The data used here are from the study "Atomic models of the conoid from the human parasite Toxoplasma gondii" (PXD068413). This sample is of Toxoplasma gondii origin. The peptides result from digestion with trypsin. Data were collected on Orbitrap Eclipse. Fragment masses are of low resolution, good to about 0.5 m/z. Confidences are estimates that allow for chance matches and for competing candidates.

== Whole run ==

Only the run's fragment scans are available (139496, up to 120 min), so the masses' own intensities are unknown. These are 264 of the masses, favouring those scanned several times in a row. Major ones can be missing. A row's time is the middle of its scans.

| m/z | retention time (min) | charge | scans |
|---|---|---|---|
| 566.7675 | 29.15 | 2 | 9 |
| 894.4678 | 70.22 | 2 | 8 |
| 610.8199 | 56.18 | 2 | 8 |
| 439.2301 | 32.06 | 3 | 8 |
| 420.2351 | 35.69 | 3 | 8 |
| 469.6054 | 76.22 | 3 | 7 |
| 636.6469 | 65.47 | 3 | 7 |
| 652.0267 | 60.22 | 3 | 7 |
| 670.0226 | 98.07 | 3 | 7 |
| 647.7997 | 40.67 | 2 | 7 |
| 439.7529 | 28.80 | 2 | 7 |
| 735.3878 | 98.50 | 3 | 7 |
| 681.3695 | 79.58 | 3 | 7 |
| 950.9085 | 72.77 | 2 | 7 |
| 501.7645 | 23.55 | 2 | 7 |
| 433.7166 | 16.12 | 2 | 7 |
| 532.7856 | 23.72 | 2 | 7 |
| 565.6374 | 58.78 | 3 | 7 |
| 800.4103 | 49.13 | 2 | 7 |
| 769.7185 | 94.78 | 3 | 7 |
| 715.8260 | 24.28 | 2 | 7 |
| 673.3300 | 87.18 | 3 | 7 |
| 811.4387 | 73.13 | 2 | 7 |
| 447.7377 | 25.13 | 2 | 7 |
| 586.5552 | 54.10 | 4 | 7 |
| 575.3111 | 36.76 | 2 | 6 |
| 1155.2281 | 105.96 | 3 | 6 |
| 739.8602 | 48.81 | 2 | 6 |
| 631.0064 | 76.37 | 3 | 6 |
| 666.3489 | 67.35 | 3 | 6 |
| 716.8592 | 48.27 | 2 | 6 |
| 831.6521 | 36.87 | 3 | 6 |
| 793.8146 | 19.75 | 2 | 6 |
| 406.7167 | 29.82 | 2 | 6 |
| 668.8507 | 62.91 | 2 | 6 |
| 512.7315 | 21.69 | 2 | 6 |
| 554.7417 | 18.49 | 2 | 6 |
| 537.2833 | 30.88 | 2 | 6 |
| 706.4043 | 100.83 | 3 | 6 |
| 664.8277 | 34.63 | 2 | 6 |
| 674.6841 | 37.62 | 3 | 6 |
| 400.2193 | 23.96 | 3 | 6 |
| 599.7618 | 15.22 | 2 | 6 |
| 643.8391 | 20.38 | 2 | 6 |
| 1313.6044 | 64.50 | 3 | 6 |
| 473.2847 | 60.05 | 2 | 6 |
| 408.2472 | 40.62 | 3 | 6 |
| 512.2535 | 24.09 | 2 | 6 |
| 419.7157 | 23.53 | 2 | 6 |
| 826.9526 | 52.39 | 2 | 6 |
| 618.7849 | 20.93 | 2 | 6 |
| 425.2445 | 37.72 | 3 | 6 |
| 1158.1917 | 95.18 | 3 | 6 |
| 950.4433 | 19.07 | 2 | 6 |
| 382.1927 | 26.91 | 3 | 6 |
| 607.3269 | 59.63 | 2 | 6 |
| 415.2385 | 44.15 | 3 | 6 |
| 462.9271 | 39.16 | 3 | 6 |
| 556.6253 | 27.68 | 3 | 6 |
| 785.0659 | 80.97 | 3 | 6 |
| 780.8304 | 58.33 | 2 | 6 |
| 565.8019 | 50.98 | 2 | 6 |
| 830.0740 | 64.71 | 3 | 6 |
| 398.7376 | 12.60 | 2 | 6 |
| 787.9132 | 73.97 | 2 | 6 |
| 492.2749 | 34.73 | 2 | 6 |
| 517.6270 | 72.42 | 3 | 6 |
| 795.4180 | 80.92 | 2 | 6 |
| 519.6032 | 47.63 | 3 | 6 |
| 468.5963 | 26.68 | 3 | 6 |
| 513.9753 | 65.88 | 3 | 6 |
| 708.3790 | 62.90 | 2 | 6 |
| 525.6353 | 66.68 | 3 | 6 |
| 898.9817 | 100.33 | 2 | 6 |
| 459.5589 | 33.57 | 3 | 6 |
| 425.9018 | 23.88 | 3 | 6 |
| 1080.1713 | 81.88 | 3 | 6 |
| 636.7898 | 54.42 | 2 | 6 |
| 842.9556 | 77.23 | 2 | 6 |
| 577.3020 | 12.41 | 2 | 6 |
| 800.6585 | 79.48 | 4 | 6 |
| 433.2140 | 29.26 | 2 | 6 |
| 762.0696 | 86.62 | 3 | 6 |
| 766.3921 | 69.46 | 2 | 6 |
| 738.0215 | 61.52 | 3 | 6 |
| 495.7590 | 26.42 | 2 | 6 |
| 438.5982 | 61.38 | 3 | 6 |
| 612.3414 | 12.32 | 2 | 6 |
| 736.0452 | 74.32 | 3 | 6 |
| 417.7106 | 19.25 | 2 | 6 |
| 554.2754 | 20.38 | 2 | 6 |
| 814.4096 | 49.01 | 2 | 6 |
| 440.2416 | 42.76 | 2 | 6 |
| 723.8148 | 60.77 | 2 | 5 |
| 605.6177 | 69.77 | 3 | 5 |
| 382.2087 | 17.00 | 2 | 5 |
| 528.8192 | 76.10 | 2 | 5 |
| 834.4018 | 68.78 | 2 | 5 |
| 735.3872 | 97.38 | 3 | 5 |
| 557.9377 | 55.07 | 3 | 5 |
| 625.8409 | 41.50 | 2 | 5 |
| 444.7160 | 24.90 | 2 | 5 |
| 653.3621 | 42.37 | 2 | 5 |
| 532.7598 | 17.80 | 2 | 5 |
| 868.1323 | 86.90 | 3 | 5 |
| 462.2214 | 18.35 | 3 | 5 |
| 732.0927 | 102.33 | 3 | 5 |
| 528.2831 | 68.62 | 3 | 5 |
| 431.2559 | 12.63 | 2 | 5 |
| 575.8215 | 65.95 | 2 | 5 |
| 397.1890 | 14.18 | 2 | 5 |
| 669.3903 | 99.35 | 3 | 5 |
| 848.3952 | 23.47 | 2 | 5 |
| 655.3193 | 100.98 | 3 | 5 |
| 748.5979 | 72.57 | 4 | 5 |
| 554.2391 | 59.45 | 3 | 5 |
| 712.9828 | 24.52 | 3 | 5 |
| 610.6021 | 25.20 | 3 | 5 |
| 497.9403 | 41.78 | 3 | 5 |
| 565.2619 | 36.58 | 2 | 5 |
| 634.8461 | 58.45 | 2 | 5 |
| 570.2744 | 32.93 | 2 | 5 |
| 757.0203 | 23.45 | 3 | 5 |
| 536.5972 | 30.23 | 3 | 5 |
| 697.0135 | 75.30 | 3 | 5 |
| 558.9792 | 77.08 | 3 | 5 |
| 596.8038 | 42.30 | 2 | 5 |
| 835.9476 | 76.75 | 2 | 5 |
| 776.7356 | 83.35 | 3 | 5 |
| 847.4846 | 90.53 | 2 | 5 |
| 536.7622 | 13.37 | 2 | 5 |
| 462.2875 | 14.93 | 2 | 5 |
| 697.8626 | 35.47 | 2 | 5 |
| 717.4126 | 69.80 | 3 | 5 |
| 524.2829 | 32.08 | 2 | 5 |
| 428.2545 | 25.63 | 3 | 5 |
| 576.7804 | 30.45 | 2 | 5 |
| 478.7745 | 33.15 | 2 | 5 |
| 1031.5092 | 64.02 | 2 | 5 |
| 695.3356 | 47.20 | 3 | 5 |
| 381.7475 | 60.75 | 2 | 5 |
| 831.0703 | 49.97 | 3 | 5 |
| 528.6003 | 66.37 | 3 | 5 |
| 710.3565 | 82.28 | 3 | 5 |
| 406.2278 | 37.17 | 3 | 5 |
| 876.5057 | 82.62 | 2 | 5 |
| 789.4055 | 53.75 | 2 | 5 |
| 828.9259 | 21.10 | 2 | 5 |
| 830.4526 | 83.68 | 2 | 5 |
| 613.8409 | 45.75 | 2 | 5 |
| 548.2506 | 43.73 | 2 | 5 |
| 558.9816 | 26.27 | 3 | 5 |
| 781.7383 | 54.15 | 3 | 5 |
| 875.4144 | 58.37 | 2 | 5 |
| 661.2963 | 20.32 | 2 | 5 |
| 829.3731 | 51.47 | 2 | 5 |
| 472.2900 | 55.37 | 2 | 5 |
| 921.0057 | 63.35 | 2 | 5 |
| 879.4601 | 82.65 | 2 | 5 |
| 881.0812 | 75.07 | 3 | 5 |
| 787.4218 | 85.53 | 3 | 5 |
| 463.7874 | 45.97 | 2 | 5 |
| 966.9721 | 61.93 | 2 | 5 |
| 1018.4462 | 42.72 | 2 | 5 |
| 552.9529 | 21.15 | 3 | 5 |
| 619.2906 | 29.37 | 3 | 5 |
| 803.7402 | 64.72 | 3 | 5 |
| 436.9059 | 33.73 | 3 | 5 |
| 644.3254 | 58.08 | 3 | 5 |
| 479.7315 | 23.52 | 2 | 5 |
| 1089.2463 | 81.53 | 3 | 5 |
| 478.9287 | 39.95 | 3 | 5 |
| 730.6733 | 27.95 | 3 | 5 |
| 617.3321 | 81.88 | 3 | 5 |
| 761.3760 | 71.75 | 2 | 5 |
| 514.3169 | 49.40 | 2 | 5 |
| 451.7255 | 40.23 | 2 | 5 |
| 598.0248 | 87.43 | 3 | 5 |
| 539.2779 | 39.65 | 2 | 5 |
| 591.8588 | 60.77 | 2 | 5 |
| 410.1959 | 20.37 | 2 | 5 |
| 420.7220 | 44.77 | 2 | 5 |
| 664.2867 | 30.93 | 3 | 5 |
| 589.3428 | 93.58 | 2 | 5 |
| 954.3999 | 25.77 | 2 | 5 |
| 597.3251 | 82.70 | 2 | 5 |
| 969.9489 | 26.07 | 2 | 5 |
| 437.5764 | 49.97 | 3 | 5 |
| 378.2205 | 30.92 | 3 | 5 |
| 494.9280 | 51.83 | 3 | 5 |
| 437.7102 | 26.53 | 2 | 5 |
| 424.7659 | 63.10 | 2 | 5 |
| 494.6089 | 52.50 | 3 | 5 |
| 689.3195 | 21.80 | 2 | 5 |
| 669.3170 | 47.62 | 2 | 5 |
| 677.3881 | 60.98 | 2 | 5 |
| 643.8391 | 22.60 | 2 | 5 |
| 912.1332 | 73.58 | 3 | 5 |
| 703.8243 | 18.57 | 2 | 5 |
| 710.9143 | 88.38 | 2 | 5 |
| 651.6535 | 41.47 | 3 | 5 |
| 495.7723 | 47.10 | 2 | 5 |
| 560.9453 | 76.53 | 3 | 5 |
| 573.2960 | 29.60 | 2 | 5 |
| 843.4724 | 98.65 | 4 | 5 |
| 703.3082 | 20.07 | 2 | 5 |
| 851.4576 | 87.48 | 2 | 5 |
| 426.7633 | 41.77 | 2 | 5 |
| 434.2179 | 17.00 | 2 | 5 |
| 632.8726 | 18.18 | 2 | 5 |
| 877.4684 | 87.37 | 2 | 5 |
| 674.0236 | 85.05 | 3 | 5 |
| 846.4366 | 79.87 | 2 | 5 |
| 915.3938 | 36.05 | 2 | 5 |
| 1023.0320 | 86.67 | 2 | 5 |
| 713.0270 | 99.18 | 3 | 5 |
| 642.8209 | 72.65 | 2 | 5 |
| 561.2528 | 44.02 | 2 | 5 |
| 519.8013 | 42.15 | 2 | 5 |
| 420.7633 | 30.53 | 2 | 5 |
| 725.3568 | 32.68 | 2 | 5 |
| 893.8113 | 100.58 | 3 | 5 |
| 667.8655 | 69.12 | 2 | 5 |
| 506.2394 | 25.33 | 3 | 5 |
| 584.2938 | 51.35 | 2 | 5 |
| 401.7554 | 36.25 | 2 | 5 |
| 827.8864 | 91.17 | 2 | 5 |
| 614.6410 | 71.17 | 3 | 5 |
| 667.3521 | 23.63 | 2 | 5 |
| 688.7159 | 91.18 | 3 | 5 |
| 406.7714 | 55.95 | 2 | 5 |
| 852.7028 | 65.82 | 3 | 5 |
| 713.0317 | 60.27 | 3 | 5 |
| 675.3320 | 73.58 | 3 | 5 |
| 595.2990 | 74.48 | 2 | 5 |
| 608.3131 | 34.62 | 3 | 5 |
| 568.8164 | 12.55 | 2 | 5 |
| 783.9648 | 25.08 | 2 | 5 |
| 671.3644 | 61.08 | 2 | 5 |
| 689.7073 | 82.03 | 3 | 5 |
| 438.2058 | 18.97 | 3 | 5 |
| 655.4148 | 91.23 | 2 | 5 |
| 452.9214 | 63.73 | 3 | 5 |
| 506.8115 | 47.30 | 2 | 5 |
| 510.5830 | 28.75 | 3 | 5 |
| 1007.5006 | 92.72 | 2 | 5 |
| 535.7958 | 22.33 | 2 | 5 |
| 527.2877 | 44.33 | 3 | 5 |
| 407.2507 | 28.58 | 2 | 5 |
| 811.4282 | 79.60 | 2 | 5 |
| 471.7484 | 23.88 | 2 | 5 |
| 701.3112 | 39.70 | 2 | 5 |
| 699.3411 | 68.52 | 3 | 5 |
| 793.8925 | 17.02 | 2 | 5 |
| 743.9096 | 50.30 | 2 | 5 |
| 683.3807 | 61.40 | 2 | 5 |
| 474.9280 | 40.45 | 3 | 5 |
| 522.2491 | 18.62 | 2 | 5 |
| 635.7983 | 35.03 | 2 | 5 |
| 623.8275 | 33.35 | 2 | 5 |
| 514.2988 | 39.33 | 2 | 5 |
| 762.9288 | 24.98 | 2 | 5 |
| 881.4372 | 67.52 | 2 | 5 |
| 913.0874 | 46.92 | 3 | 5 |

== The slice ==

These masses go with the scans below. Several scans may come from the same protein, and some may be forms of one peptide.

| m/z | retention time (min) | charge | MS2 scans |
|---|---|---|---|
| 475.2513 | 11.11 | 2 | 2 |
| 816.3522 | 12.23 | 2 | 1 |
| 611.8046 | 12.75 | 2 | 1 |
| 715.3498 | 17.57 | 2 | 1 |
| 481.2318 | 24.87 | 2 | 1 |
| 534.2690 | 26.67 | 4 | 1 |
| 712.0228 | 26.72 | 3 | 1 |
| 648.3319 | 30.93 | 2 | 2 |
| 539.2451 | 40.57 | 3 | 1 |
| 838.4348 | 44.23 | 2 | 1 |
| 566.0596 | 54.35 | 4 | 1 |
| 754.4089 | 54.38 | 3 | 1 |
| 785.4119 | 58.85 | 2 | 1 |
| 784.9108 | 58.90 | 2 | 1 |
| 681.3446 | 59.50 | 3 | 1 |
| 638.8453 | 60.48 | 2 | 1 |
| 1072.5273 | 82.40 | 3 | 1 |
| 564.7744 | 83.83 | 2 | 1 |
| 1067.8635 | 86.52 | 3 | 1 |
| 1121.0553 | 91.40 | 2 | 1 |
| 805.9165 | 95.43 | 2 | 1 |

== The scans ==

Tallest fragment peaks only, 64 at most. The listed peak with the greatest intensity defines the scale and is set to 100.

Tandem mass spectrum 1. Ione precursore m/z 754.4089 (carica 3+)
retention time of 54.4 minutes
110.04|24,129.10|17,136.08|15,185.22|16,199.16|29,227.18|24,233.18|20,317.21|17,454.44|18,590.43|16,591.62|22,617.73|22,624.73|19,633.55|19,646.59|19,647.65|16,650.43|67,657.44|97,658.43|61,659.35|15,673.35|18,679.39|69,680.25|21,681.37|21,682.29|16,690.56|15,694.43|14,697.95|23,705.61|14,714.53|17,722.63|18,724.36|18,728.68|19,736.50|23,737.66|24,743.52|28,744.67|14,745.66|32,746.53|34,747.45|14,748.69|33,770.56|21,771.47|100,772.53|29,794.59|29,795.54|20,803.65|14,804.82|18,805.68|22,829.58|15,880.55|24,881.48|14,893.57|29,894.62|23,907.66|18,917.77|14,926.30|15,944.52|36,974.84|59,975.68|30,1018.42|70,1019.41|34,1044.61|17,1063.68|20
Peptide candidates:
* LLSPLELHTNVHHLPGADAAR [99%]
Protein: Uncharacterized protein (TGME49_222270, S8F848)
Ions assigned: 110.04 is imm. H, 199.16 is a2, 227.18 is b2, 317.21 is y3, 454.44 is y9^2+, 650.43 is y18^3+, 657.44 is y7, 679.39 is y19^3+, 746.53 is b13^2+, 770.56 is y8, 804.82 is y15^2+, 907.66 is y9, 926.30 is y17^2+, 974.84 is y18^2+, 1018.42 is y19^2+, 1044.61 is y10

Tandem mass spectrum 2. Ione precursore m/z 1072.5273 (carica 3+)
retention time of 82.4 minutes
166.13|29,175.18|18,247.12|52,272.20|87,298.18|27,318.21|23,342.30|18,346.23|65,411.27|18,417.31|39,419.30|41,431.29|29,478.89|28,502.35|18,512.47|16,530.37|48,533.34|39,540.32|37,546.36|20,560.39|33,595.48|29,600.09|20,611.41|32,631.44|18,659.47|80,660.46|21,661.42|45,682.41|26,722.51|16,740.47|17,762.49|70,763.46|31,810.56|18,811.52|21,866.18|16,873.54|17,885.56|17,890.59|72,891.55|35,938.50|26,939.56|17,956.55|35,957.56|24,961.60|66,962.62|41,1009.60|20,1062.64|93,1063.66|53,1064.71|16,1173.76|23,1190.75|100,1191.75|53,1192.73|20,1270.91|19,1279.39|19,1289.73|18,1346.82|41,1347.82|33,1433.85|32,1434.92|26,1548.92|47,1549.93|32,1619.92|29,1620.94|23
Peptide candidates:
* VM(+15.99)VALEPEALEAAGAQADSGVQTAQTQNFPR [99%]
Protein: Uncharacterized protein (TGME49_222270, S8F848)
Ions assigned: 175.18 is y1, 247.12 is b2, 272.20 is y2, 318.21 is a3, 346.23 is b3, 417.31 is b4, 419.30 is y3, 478.89 is b9^2+, 502.35 is a5, 512.47 is b5-H2O, 530.37 is b5, 533.34 is y4, 600.09 is b11^2+, 631.44 is a6, 659.47 is b6, 660.46 is b6 iso1, 661.42 is y5, 762.49 is y6, 763.46 is y6 iso1, 810.56 is y15^2+, 873.54 is y7-NH3, 885.56 is b8, 890.59 is y7, 891.55 is y7 iso1, 938.50 is y18^2+ or b9-H2O, 956.55 is b9, 957.56 is b9 iso1, 961.60 is y8, 962.62 is y8 iso1, 1009.60 is y20^2+, 1062.64 is y9, 1063.66 is y9 iso1, 1190.75 is y10, 1191.75 is y10 iso1, 1279.39 is y25^2+, 1289.73 is y11, 1346.82 is y12, 1347.82 is y12 iso1, 1433.85 is y13, 1434.92 is y13 iso1, 1548.92 is y14, 1549.93 is y14 iso1, 1619.92 is y15, 1620.94 is y15 iso1

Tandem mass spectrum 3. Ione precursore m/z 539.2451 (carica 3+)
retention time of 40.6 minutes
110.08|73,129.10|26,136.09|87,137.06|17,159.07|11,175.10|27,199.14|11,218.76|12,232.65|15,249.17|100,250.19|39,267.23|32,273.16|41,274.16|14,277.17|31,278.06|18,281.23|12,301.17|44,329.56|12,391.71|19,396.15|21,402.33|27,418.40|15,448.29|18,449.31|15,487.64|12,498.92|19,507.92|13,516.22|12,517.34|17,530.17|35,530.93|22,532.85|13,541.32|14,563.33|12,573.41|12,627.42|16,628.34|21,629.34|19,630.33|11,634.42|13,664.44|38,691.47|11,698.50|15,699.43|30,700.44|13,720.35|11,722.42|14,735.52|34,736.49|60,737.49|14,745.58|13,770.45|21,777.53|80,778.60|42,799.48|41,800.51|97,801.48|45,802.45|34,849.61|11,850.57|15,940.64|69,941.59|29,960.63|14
Peptide candidates: no confident match

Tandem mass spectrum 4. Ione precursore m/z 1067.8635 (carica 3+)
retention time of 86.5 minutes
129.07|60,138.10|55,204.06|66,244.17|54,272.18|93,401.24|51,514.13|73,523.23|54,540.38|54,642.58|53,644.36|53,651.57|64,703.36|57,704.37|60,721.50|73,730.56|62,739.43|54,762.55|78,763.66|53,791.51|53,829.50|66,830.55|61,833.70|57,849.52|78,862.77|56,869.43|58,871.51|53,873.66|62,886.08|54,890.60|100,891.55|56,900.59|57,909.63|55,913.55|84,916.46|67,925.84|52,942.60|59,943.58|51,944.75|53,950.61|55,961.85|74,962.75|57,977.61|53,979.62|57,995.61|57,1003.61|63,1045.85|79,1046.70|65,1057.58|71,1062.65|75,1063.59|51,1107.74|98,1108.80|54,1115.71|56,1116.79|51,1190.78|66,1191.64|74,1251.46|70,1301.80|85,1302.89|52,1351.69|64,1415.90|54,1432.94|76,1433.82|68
Peptide candidates:
* VMVALEPEALEAAGAQADSGVQTAQTQNFPR picked at isotope +2 [90%]
Protein: Uncharacterized protein (TGME49_222270, S8F848)
Ions assigned: 272.18 is y2, 401.24 is b4, 762.55 is y6, 869.43 is b8, 890.60 is y7, 891.55 is y7 iso1, 961.85 is y8, 962.75 is y8 iso1, 1062.65 is y9, 1063.59 is y9 iso1, 1190.78 is y10

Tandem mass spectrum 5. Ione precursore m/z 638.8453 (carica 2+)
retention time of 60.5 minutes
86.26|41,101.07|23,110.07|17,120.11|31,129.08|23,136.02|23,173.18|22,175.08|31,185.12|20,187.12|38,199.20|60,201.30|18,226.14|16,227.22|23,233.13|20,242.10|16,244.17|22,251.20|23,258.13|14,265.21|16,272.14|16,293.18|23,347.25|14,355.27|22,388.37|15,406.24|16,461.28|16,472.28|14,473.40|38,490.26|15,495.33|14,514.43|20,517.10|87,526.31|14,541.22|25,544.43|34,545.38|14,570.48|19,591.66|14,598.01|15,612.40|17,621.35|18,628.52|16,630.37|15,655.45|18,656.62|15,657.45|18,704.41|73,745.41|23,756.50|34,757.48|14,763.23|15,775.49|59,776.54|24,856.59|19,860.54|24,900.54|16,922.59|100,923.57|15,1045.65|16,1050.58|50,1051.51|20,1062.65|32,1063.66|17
Peptide candidates:
* LLQFAC(+57.02)AGQLR [99%]
Protein: Uncharacterized protein (TGME49_222270, S8F848)
Ions assigned: 120.11 is imm. F, 175.08 is y1, 199.20 is a2, 227.22 is b2, 355.27 is b3, 388.37 is y7^2+, 473.40 is y4, 544.43 is y5, 545.38 is y5 iso1, 704.41 is y6, 775.49 is y7, 776.54 is y7 iso1, 922.59 is y8, 923.57 is y8 iso1, 1050.58 is y9, 1051.51 is y9 iso1

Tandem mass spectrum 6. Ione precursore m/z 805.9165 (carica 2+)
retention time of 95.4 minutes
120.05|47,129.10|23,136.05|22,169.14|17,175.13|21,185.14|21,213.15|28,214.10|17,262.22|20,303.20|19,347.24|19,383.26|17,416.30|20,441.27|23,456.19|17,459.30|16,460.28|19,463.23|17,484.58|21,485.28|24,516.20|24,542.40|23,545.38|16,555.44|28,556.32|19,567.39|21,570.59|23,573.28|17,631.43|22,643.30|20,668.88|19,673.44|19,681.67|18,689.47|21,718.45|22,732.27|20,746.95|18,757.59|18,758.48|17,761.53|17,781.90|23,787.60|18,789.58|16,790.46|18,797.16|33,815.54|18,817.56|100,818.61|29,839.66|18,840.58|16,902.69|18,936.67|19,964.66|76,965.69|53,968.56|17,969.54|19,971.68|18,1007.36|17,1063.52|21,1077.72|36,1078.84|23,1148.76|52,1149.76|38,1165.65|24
Peptide candidates:
* GSSAC(+57.02)ALFPFLLAEK [99%]
Protein: GPI inositol-deacylase (TGME49_310350, S8G3I4)
Ions assigned: 120.05 is imm. F, 129.10 is y1-H2O, 303.20 is b4, 347.24 is y3, 460.28 is y4, 463.23 is b5, 516.20 is b6-H2O, 555.44 is y5-H2O, 573.28 is y5, 797.16 is precursor-H2O^2+, 817.56 is y7, 818.61 is y7 iso1, 964.66 is y8, 965.69 is y8 iso1, 1077.72 is y9, 1078.84 is y9 iso1, 1148.76 is y10, 1149.76 is y10 iso1

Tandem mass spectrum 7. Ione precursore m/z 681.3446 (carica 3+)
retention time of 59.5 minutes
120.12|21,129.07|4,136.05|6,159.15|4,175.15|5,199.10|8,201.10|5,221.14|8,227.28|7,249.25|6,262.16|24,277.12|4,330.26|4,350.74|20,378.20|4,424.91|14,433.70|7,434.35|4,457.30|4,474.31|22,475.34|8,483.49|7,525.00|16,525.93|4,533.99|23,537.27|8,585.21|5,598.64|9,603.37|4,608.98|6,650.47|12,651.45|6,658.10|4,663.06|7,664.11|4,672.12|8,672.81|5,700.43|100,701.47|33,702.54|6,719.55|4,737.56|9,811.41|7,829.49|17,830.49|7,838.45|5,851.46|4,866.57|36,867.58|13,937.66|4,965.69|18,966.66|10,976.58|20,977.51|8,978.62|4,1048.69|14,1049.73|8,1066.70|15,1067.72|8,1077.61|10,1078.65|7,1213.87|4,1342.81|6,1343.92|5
Peptide candidates:
* SPRPVLSEVTFEPEPDSR [99%]
Protein: Uncharacterized protein (TGME49_222270, S8F848)
Ions assigned: 120.12 is imm. F, 175.15 is y1, 262.16 is y2, 350.74 is y6^2+, 424.91 is b8-H2O^2+, 457.30 is y4-NH3, 474.31 is y4, 475.34 is y4 iso1, 483.49 is b9^2+, 525.00 is b10-H2O^2+, 533.99 is b10^2+, 537.27 is b5, 598.64 is b11-H2O^2+, 603.37 is y5, 650.47 is b6, 651.45 is b6 iso1, 663.06 is b12-H2O^2+, 672.12 is b12^2+, 700.43 is y6, 701.47 is y6 iso1, 719.55 is b7-H2O, 737.56 is b7, 811.41 is y7-H2O, 829.49 is y7, 830.49 is y7 iso1, 851.46 is y15^2+, 866.57 is b8, 867.58 is b8 iso1, 965.69 is b9, 966.66 is b9 iso1, 976.58 is y8, 977.51 is y8 iso1, 1048.69 is b10-H2O, 1049.73 is b10-H2O iso1, 1066.70 is b10, 1067.72 is b10 iso1, 1077.61 is y9, 1078.65 is y9 iso1, 1213.87 is b11, 1342.81 is b12, 1343.92 is b12 iso1

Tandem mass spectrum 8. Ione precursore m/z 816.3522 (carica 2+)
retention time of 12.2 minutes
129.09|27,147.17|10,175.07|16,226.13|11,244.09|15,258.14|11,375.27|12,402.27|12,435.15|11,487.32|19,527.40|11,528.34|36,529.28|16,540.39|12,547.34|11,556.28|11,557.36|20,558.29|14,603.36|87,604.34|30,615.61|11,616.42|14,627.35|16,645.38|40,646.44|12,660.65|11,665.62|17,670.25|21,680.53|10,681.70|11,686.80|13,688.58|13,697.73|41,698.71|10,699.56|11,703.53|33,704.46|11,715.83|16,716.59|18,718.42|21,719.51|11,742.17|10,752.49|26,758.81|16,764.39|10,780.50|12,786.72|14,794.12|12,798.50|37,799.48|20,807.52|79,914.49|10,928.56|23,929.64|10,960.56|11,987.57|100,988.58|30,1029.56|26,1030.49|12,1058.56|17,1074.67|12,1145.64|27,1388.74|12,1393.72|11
Peptide candidates:
* DKGGESAPGDDPAC(+57.02)QK [99%]
Protein: Phosphatidylserine synthase, putative (TGME49_273540, S8GA55)
Ions assigned: 147.17 is y1, 226.13 is b2-H2O, 244.09 is b2, 435.15 is y3, 487.32 is b5, 556.28 is b6-H2O, 557.36 is b6-NH3, 603.36 is y5, 604.34 is y5 iso1, 627.35 is b7-H2O, 645.38 is b7, 646.44 is b7 iso1, 718.42 is y6, 719.51 is y6 iso1, 807.52 is precursor-H2O^2+, 914.49 is b10, 987.57 is y9, 988.58 is y9 iso1, 1029.56 is b11, 1030.49 is b11 iso1, 1058.56 is y10, 1145.64 is y11, 1388.74 is y14

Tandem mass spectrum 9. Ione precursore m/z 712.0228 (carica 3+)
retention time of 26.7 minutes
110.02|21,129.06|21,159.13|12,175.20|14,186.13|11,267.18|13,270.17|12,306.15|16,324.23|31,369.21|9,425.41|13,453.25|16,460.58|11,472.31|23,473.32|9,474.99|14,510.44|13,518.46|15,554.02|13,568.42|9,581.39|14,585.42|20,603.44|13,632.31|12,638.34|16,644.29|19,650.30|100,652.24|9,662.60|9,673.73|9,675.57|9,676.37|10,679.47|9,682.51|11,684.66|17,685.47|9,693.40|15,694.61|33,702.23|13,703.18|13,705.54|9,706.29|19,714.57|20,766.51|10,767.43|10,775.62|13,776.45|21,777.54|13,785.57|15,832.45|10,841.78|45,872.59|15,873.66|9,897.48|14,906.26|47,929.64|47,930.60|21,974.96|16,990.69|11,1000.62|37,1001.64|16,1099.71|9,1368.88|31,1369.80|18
Peptide candidates:
* SVHEGAGKPGDVAGSAELPAER [99%]
Protein: Phosphatidylserine synthase, putative (TGME49_273540, S8GA55)
Ions assigned: 110.02 is imm. H, 159.13 is a2, 175.20 is y1, 306.15 is b3-H2O, 324.23 is b3, 453.25 is b4, 472.31 is y4, 473.32 is y4 iso1, 518.46 is b11^2+, 581.39 is b6, 585.42 is y5, 603.44 is b13^2+, 638.34 is b7, 650.30 is y20^3+, 675.57 is b15^2+, 706.29 is precursor-H2O^3+, 714.57 is y6, 766.51 is b8, 775.62 is b17^2+, 785.57 is y7, 841.78 is y18^2+, 872.59 is y8, 873.66 is y8 iso1, 906.26 is y19^2+, 929.64 is y9, 930.60 is y9 iso1, 1000.62 is y10, 1001.64 is y10 iso1, 1099.71 is y11, 1368.88 is y14, 1369.80 is y14 iso1

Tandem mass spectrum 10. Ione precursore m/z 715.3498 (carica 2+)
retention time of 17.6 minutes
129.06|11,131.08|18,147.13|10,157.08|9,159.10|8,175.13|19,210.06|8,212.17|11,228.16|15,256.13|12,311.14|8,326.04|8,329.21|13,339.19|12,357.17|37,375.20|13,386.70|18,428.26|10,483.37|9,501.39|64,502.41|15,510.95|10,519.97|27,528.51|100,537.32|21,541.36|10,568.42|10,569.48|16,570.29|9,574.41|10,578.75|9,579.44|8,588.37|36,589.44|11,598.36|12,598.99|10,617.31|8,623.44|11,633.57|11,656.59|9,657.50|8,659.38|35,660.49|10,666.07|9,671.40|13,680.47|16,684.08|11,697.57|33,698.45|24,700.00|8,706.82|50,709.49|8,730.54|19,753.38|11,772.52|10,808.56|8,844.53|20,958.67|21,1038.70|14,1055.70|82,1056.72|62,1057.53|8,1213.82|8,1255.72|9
Peptide candidates:
* ESGTPNNAASPGSLK [99%]
Protein: Phosphatidylserine synthase, putative (TGME49_273540, S8GA55)
Ions assigned: 147.13 is y1, 256.13 is b3-H2O, 357.17 is b4-H2O, 375.20 is b4, 483.37 is y5-H2O, 501.39 is y5, 502.41 is y5 iso1, 528.51 is y11^2+, 568.42 is b6-H2O, 588.37 is y6, 589.44 is y6 iso1, 659.38 is y7, 660.49 is y7 iso1, 706.82 is precursor-H2O^2+, 730.54 is y8, 753.38 is b8-H2O, 844.53 is y9, 958.67 is y10, 1055.70 is y11, 1056.72 is y11 iso1, 1213.82 is y13

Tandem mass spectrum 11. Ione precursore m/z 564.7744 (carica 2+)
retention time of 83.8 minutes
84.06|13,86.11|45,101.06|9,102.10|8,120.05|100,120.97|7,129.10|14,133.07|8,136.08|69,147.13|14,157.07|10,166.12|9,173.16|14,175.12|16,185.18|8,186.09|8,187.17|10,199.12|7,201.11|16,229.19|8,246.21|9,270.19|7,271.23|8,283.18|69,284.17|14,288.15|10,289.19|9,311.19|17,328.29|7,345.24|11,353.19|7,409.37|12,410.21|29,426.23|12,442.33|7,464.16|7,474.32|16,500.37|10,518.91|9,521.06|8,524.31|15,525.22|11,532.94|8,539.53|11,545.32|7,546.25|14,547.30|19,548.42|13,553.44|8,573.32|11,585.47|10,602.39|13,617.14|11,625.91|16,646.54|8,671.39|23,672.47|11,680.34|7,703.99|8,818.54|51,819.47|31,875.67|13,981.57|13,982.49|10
Peptide candidates:
* FYFFDYVK [99%]
Protein: Phosphatidylserine synthase, putative (TGME49_273540, S8GA55)
Ions assigned: 129.10 is y1-H2O, 136.08 is imm. Y, 147.13 is y1, 229.19 is y2-NH3, 246.21 is y2, 283.18 is a2, 311.19 is b2, 409.37 is y3, 524.31 is y4, 671.39 is y5, 672.47 is y5 iso1, 818.54 is y6, 819.47 is y6 iso1, 981.57 is y7

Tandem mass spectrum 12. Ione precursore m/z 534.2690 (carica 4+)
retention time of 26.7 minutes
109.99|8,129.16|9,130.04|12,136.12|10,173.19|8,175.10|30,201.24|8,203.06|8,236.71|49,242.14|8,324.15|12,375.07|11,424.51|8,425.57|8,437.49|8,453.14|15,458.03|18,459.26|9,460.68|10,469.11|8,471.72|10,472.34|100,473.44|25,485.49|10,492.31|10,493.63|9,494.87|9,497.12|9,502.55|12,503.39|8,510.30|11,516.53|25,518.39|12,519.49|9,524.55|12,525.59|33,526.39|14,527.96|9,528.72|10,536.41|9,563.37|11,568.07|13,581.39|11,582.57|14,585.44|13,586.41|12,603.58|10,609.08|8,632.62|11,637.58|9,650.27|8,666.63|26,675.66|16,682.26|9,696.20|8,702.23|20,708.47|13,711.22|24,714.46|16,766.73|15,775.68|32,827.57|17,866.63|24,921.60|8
The same neutral mass as scan 9, in a different charge state and at about the same time. The peaks in common include that scan's b11^2+, b13^2+, b15^2+, b17^2+, y1, y4, y5 and y6.
Peptide candidates:
* SVHEGAGKPGDVAGSAELPAER [99%]
Protein: Phosphatidylserine synthase, putative (TGME49_273540, S8GA55)
Ions assigned: 109.99 is imm. H, 175.10 is y1, 236.71 is y4^2+, 324.15 is b3, 453.14 is b4, 472.34 is y4, 473.44 is y4 iso1, 492.31 is b5-H2O, 510.30 is b5, 518.39 is b11^2+, 563.37 is b6-H2O, 568.07 is b12^2+, 581.39 is b6, 585.44 is y5, 603.58 is b13^2+, 675.66 is b15^2+, 711.22 is b16^2+, 714.46 is y6, 775.68 is b17^2+

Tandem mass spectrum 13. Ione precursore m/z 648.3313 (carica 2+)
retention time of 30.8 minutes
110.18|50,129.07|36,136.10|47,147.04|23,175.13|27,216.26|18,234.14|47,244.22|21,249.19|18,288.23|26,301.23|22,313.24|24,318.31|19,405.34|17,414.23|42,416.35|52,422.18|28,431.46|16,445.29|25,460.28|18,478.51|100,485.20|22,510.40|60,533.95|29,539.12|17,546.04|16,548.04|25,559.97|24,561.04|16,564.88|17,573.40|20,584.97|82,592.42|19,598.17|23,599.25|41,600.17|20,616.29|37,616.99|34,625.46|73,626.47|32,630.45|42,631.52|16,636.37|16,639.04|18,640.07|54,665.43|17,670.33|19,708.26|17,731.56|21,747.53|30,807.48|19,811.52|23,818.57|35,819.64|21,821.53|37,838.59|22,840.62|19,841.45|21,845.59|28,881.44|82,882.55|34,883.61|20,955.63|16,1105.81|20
Peptide candidates:
* LYHANVLYM(+15.99)R [98%]
Protein: GOLD domain-containing protein (TGME49_289800, A0A125YFZ6)
Ions assigned: 110.18 is imm. H, 136.10 is imm. Y, 175.13 is y1, 249.19 is a2, 414.23 is b3, 485.20 is y3 or b4, 510.40 is y8^2+, 598.17 is y4, 599.25 is b5, 600.17 is b5 iso1, 811.52 is y6 or b7

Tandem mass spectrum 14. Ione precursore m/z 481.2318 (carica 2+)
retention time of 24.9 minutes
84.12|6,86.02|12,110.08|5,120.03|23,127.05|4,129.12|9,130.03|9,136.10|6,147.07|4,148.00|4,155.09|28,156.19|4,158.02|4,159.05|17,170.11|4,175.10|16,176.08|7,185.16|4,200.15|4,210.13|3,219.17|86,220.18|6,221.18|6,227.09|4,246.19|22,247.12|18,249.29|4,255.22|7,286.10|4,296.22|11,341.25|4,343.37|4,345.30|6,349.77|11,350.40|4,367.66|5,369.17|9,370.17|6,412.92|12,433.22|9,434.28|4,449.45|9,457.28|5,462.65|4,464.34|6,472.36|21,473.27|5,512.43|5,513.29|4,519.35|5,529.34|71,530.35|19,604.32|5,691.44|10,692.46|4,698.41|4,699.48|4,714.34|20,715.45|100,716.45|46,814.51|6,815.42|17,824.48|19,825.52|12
Peptide candidates:
* M(+15.99)VWGPEAR [99%]
Protein: GOLD domain-containing protein (TGME49_289800, A0A125YFZ6)
Ions assigned: 120.03 is a1, 159.05 is imm. W, 175.10 is y1, 219.17 is a2, 246.19 is y2, 433.22 is b3, 529.34 is y5, 530.35 is y5 iso1, 715.45 is y6, 814.51 is y7

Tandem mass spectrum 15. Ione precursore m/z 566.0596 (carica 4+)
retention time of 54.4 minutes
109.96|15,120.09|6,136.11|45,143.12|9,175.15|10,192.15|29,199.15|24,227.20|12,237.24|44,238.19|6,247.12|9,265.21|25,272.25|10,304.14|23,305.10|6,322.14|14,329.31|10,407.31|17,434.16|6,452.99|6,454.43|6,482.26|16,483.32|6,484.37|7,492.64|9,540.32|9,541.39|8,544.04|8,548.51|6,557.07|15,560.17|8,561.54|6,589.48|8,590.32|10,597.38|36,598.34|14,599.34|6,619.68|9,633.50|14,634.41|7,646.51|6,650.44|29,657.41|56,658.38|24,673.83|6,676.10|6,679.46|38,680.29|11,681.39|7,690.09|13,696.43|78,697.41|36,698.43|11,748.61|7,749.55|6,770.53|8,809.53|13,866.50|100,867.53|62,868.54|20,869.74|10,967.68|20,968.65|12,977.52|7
The same neutral mass as scan 1, in a different charge state and at about the same time. Shared peaks include that scan's b2, y7, y8 and y9^2+.
Peptide candidates:
* LLSPLELHTNVHHLPGADAAR [99%]
Protein: Uncharacterized protein (TGME49_222270, S8F848)
Ions assigned: 109.96 is imm. H, 175.15 is y1, 199.15 is a2, 227.20 is b2, 329.31 is y7^2+, 454.43 is y9^2+, 560.17 is y6 or b10^2+, 657.41 is y7, 658.38 is y7 iso1, 679.46 is y19^3+ or y13^2+, 696.43 is b20^3+, 770.53 is y8

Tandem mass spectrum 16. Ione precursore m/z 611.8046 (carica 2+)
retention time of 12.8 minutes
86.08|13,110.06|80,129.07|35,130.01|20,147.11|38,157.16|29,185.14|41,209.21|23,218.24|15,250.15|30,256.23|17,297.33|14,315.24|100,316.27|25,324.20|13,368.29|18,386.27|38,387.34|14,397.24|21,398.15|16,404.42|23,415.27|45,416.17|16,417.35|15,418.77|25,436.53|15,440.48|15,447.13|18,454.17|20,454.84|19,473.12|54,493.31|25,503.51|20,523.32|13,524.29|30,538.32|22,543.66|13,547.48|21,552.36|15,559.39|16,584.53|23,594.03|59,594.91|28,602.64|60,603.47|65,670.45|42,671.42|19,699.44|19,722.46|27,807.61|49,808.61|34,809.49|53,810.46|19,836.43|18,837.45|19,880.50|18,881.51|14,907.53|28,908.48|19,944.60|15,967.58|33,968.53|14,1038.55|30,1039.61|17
Peptide candidates:
* ALASASSTSGGTGR [90%]
* NYHHFHAPAK picked at isotope +1 [5%]
Different peptides fit this precursor.
Protein: Ribosomal protein S11, putative (TGME49_231120, S8F665)
Ions assigned under the best match: 86.08 is imm. L/I, 157.16 is y1-H2O or a2, 185.14 is b2, 256.23 is b3, 315.24 is y3-H2O or a4, 602.64 is precursor-H2O^2+, 722.46 is y8, 809.49 is y9, 810.46 is y9 iso1, 880.50 is y10, 967.58 is y11, 968.53 is y11 iso1, 1038.55 is y12, 1039.61 is y12 iso1

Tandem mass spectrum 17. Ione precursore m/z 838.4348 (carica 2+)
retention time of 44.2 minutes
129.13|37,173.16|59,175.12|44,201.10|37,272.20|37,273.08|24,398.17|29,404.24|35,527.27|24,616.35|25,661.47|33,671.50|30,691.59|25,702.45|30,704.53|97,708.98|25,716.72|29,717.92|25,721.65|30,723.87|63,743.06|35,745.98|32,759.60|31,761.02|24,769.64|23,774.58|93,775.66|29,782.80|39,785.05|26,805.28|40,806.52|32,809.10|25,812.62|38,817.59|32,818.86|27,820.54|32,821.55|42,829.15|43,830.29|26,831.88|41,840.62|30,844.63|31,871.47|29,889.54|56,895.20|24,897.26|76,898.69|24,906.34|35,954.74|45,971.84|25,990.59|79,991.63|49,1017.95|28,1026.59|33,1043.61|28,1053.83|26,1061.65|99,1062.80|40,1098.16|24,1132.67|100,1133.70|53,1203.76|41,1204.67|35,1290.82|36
Peptide candidates:
* TVANSAAATDSALVASAR [99%]
Protein: GPI inositol-deacylase (TGME49_310350, S8G3I4)
Ions assigned: 173.16 is a2, 175.12 is y1, 201.10 is b2, 272.20 is b3, 404.24 is y4, 527.27 is b6-NH3, 616.35 is y6, 774.58 is y8, 775.66 is y8 iso1, 871.47 is y9-H2O, 889.54 is y9, 990.59 is y10, 991.63 is y10 iso1, 1043.61 is y11-H2O or b12-NH3, 1061.65 is y11, 1062.80 is y11 iso1, 1132.67 is y12, 1133.70 is y12 iso1, 1203.76 is y13, 1204.67 is y13 iso1, 1290.82 is y14

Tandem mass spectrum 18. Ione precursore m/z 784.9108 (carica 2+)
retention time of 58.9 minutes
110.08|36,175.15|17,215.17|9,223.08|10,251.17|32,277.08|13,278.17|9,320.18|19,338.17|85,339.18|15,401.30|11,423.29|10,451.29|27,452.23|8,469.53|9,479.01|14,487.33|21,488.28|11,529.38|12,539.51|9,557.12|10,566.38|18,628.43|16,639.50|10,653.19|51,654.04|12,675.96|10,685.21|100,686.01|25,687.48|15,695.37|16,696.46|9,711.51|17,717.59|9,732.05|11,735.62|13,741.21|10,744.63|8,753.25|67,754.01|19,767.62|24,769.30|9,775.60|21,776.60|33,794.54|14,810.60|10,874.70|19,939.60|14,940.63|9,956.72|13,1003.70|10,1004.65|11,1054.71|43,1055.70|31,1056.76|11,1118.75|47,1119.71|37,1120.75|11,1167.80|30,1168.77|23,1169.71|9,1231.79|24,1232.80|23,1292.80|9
Peptide candidates:
* AEHLDEVM(+15.99)VQLLR [99%]
Protein: GOLD domain-containing protein (TGME49_289800, A0A125YFZ6)
Ions assigned: 110.08 is imm. H, 175.15 is y1, 320.18 is b3-H2O, 338.17 is b3, 401.30 is y3, 423.29 is a4, 451.29 is b4, 452.23 is b4 iso1, 529.38 is y4, 566.38 is b5, 628.43 is y5, 685.21 is y11^2+, 695.37 is b6, 696.46 is b6 iso1, 775.60 is y6, 794.54 is b7, 874.70 is y7, 1003.70 is y8, 1118.75 is y9, 1119.71 is y9 iso1, 1231.79 is y10, 1232.80 is y10 iso1

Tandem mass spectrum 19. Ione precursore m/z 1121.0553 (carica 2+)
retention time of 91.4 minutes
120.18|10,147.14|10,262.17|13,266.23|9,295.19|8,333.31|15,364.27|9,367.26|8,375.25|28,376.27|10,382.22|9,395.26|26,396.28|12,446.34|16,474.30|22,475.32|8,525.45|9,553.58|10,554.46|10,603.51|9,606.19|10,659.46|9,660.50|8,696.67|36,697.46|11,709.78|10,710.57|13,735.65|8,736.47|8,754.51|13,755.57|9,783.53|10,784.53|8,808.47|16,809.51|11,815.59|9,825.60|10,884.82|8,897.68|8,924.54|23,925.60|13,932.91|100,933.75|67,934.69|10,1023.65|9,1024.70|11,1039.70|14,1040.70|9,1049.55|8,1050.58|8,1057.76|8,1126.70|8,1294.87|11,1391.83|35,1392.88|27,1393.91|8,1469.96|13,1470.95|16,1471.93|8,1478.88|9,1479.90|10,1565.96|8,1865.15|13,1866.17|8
Peptide candidates:
* FFSFFSSPPASPQTAAEGLPR [90%]
Protein: GPI inositol-deacylase (TGME49_310350, S8G3I4)
Ions assigned: 295.19 is b2, 364.27 is b3-H2O, 367.26 is y3-H2O, 382.22 is b3, 696.67 is y14^2+, 783.53 is y16^2+, 924.54 is y9-H2O, 1039.70 is y10, 1040.70 is y10 iso1, 1126.70 is y11, 1294.87 is y13, 1391.83 is y14, 1392.88 is y14 iso1, 1478.88 is y15, 1479.90 is y15 iso1, 1565.96 is y16

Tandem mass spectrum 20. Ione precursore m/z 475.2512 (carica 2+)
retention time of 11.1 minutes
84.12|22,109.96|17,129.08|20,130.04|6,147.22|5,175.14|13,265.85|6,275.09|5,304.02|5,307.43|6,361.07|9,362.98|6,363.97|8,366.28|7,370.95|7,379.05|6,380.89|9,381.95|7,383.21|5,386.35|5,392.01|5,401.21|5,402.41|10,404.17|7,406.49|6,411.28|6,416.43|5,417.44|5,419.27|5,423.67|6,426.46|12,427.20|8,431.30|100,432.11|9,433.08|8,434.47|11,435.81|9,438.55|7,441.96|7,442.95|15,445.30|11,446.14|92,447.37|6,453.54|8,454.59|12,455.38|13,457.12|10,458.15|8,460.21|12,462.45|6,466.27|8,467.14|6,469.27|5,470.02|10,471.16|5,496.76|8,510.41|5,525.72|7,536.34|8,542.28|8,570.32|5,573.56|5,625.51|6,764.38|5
Peptide candidates: no reliable match

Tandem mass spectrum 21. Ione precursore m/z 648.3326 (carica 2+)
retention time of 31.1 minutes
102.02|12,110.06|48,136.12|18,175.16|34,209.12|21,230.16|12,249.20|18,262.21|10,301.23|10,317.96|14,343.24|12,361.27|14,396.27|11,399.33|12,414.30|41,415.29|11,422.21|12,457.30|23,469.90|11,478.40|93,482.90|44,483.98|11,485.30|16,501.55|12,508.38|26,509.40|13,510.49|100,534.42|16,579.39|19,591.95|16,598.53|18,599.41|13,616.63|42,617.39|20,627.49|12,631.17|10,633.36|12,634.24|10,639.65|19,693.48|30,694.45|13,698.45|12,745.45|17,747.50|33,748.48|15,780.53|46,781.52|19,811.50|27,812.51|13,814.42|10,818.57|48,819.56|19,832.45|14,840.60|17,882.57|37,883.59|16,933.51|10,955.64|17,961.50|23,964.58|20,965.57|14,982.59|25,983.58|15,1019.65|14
Same precursor as scan 13 and at about the same time. The peaks in common include scan 13's b3, y1 and y8^2+.
Peptide candidates:
* LYHANVLYM(+15.99)R [99%]
Protein: GOLD domain-containing protein (TGME49_289800, A0A125YFZ6)
Ions assigned: 110.06 is imm. H, 136.12 is imm. Y, 175.16 is y1, 249.20 is a2, 396.27 is b3-H2O, 414.30 is b3, 415.29 is b3 iso1, 457.30 is a4, 485.30 is y3 or b4, 510.49 is y8^2+, 591.95 is y9^2+, 639.65 is precursor-H2O^2+, 698.45 is b6, 811.50 is y6 or b7, 882.57 is y7, 883.59 is y7 iso1, 1019.65 is y8

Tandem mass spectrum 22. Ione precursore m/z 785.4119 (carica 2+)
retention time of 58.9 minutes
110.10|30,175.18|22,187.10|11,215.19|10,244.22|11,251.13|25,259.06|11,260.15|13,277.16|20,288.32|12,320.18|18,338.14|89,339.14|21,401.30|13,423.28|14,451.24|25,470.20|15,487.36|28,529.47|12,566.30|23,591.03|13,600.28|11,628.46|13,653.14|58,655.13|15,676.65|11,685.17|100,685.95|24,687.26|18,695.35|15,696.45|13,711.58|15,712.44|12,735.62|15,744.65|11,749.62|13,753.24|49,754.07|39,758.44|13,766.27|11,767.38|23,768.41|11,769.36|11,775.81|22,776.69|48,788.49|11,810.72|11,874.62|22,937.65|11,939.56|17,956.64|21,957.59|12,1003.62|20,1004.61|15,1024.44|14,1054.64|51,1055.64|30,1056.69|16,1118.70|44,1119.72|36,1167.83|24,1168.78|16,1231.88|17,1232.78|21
Peptide candidates:
* AEHLDEVM(+15.99)VQLLR picked at isotope +1 [99%]
Protein: GOLD domain-containing protein (TGME49_289800, A0A125YFZ6)
Ions assigned: 110.10 is imm. H, 175.18 is y1, 288.32 is y2, 320.18 is b3-H2O, 338.14 is b3, 401.30 is y3, 423.28 is a4, 451.24 is b4, 529.47 is y4, 566.30 is b5, 628.46 is y5, 685.17 is y11^2+, 695.35 is b6, 749.62 is y12^2+, 758.44 is y6-NH3, 775.81 is precursor-H2O^2+, 874.62 is y7, 1003.62 is y8, 1004.61 is y8 iso1, 1118.70 is y9, 1119.72 is y9 iso1

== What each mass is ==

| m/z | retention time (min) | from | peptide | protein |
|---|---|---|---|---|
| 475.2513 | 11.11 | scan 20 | unknown | - |
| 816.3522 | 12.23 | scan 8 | DKGGESAPGDDPAC(+57.02)QK | Phosphatidylserine synthase, putative (S8GA55) |
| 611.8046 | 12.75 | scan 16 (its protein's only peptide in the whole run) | ALASASSTSGGTGR | Ribosomal protein S11, putative (S8F665) (rests on one peptide) |
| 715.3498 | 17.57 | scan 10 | ESGTPNNAASPGSLK | Phosphatidylserine synthase, putative (S8GA55) |
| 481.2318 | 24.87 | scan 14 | M(+15.99)VWGPEAR | GOLD domain-containing protein (A0A125YFZ6) |
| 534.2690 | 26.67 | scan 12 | SVHEGAGKPGDVAGSAELPAER | Phosphatidylserine synthase, putative (S8GA55) |
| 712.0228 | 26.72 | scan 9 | SVHEGAGKPGDVAGSAELPAER | Phosphatidylserine synthase, putative (S8GA55) |
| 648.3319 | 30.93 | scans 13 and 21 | LYHANVLYM(+15.99)R | GOLD domain-containing protein (A0A125YFZ6) |
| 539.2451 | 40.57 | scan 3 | unknown | - |
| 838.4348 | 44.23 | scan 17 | TVANSAAATDSALVASAR | GPI inositol-deacylase (S8G3I4) |
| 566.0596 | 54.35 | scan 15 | LLSPLELHTNVHHLPGADAAR | Uncharacterized protein (S8F848) |
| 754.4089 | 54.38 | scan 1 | LLSPLELHTNVHHLPGADAAR | Uncharacterized protein (S8F848) |
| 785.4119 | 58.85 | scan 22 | AEHLDEVM(+15.99)VQLLR picked at isotope +1 | GOLD domain-containing protein (A0A125YFZ6) |
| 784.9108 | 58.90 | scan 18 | AEHLDEVM(+15.99)VQLLR | GOLD domain-containing protein (A0A125YFZ6) |
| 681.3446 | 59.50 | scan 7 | SPRPVLSEVTFEPEPDSR | Uncharacterized protein (S8F848) |
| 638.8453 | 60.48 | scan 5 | LLQFAC(+57.02)AGQLR | Uncharacterized protein (S8F848) |
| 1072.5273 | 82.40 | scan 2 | VM(+15.99)VALEPEALEAAGAQADSGVQTAQTQNFPR | Uncharacterized protein (S8F848) |
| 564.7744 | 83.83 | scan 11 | FYFFDYVK | Phosphatidylserine synthase, putative (S8GA55) |
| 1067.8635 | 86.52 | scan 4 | VMVALEPEALEAAGAQADSGVQTAQTQNFPR picked at isotope +2 | Uncharacterized protein (S8F848) |
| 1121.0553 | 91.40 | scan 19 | FFSFFSSPPASPQTAAEGLPR | GPI inositol-deacylase (S8G3I4) |
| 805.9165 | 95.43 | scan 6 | GSSAC(+57.02)ALFPFLLAEK | GPI inositol-deacylase (S8G3I4) |

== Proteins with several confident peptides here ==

- Scans 1, 2, 4, 5, 7 and 15: 4 peptides of Uncharacterized protein (TGME49_222270, S8F848). These scans cover residues 196-247, 260-270 and 344-361 of its 387 residues.
- Scans 6, 17 and 19: 3 peptides of GPI inositol-deacylase (TGME49_310350, S8G3I4). These scans cover residues 393-413, 949-963 and 1833-1850 of its 2784 residues.
- Scans 8, 9, 10, 11 and 12: 4 peptides of Phosphatidylserine synthase, putative (TGME49_273540, S8GA55). These scans cover residues 8-22, 107-128, 137-152 and 602-609 of its 614 residues.
- Scans 13, 14, 18, 21 and 22: 3 peptides of GOLD domain-containing protein (TGME49_289800, A0A125YFZ6). These scans cover residues 142-149, 157-169 and 176-185 of its 234 residues.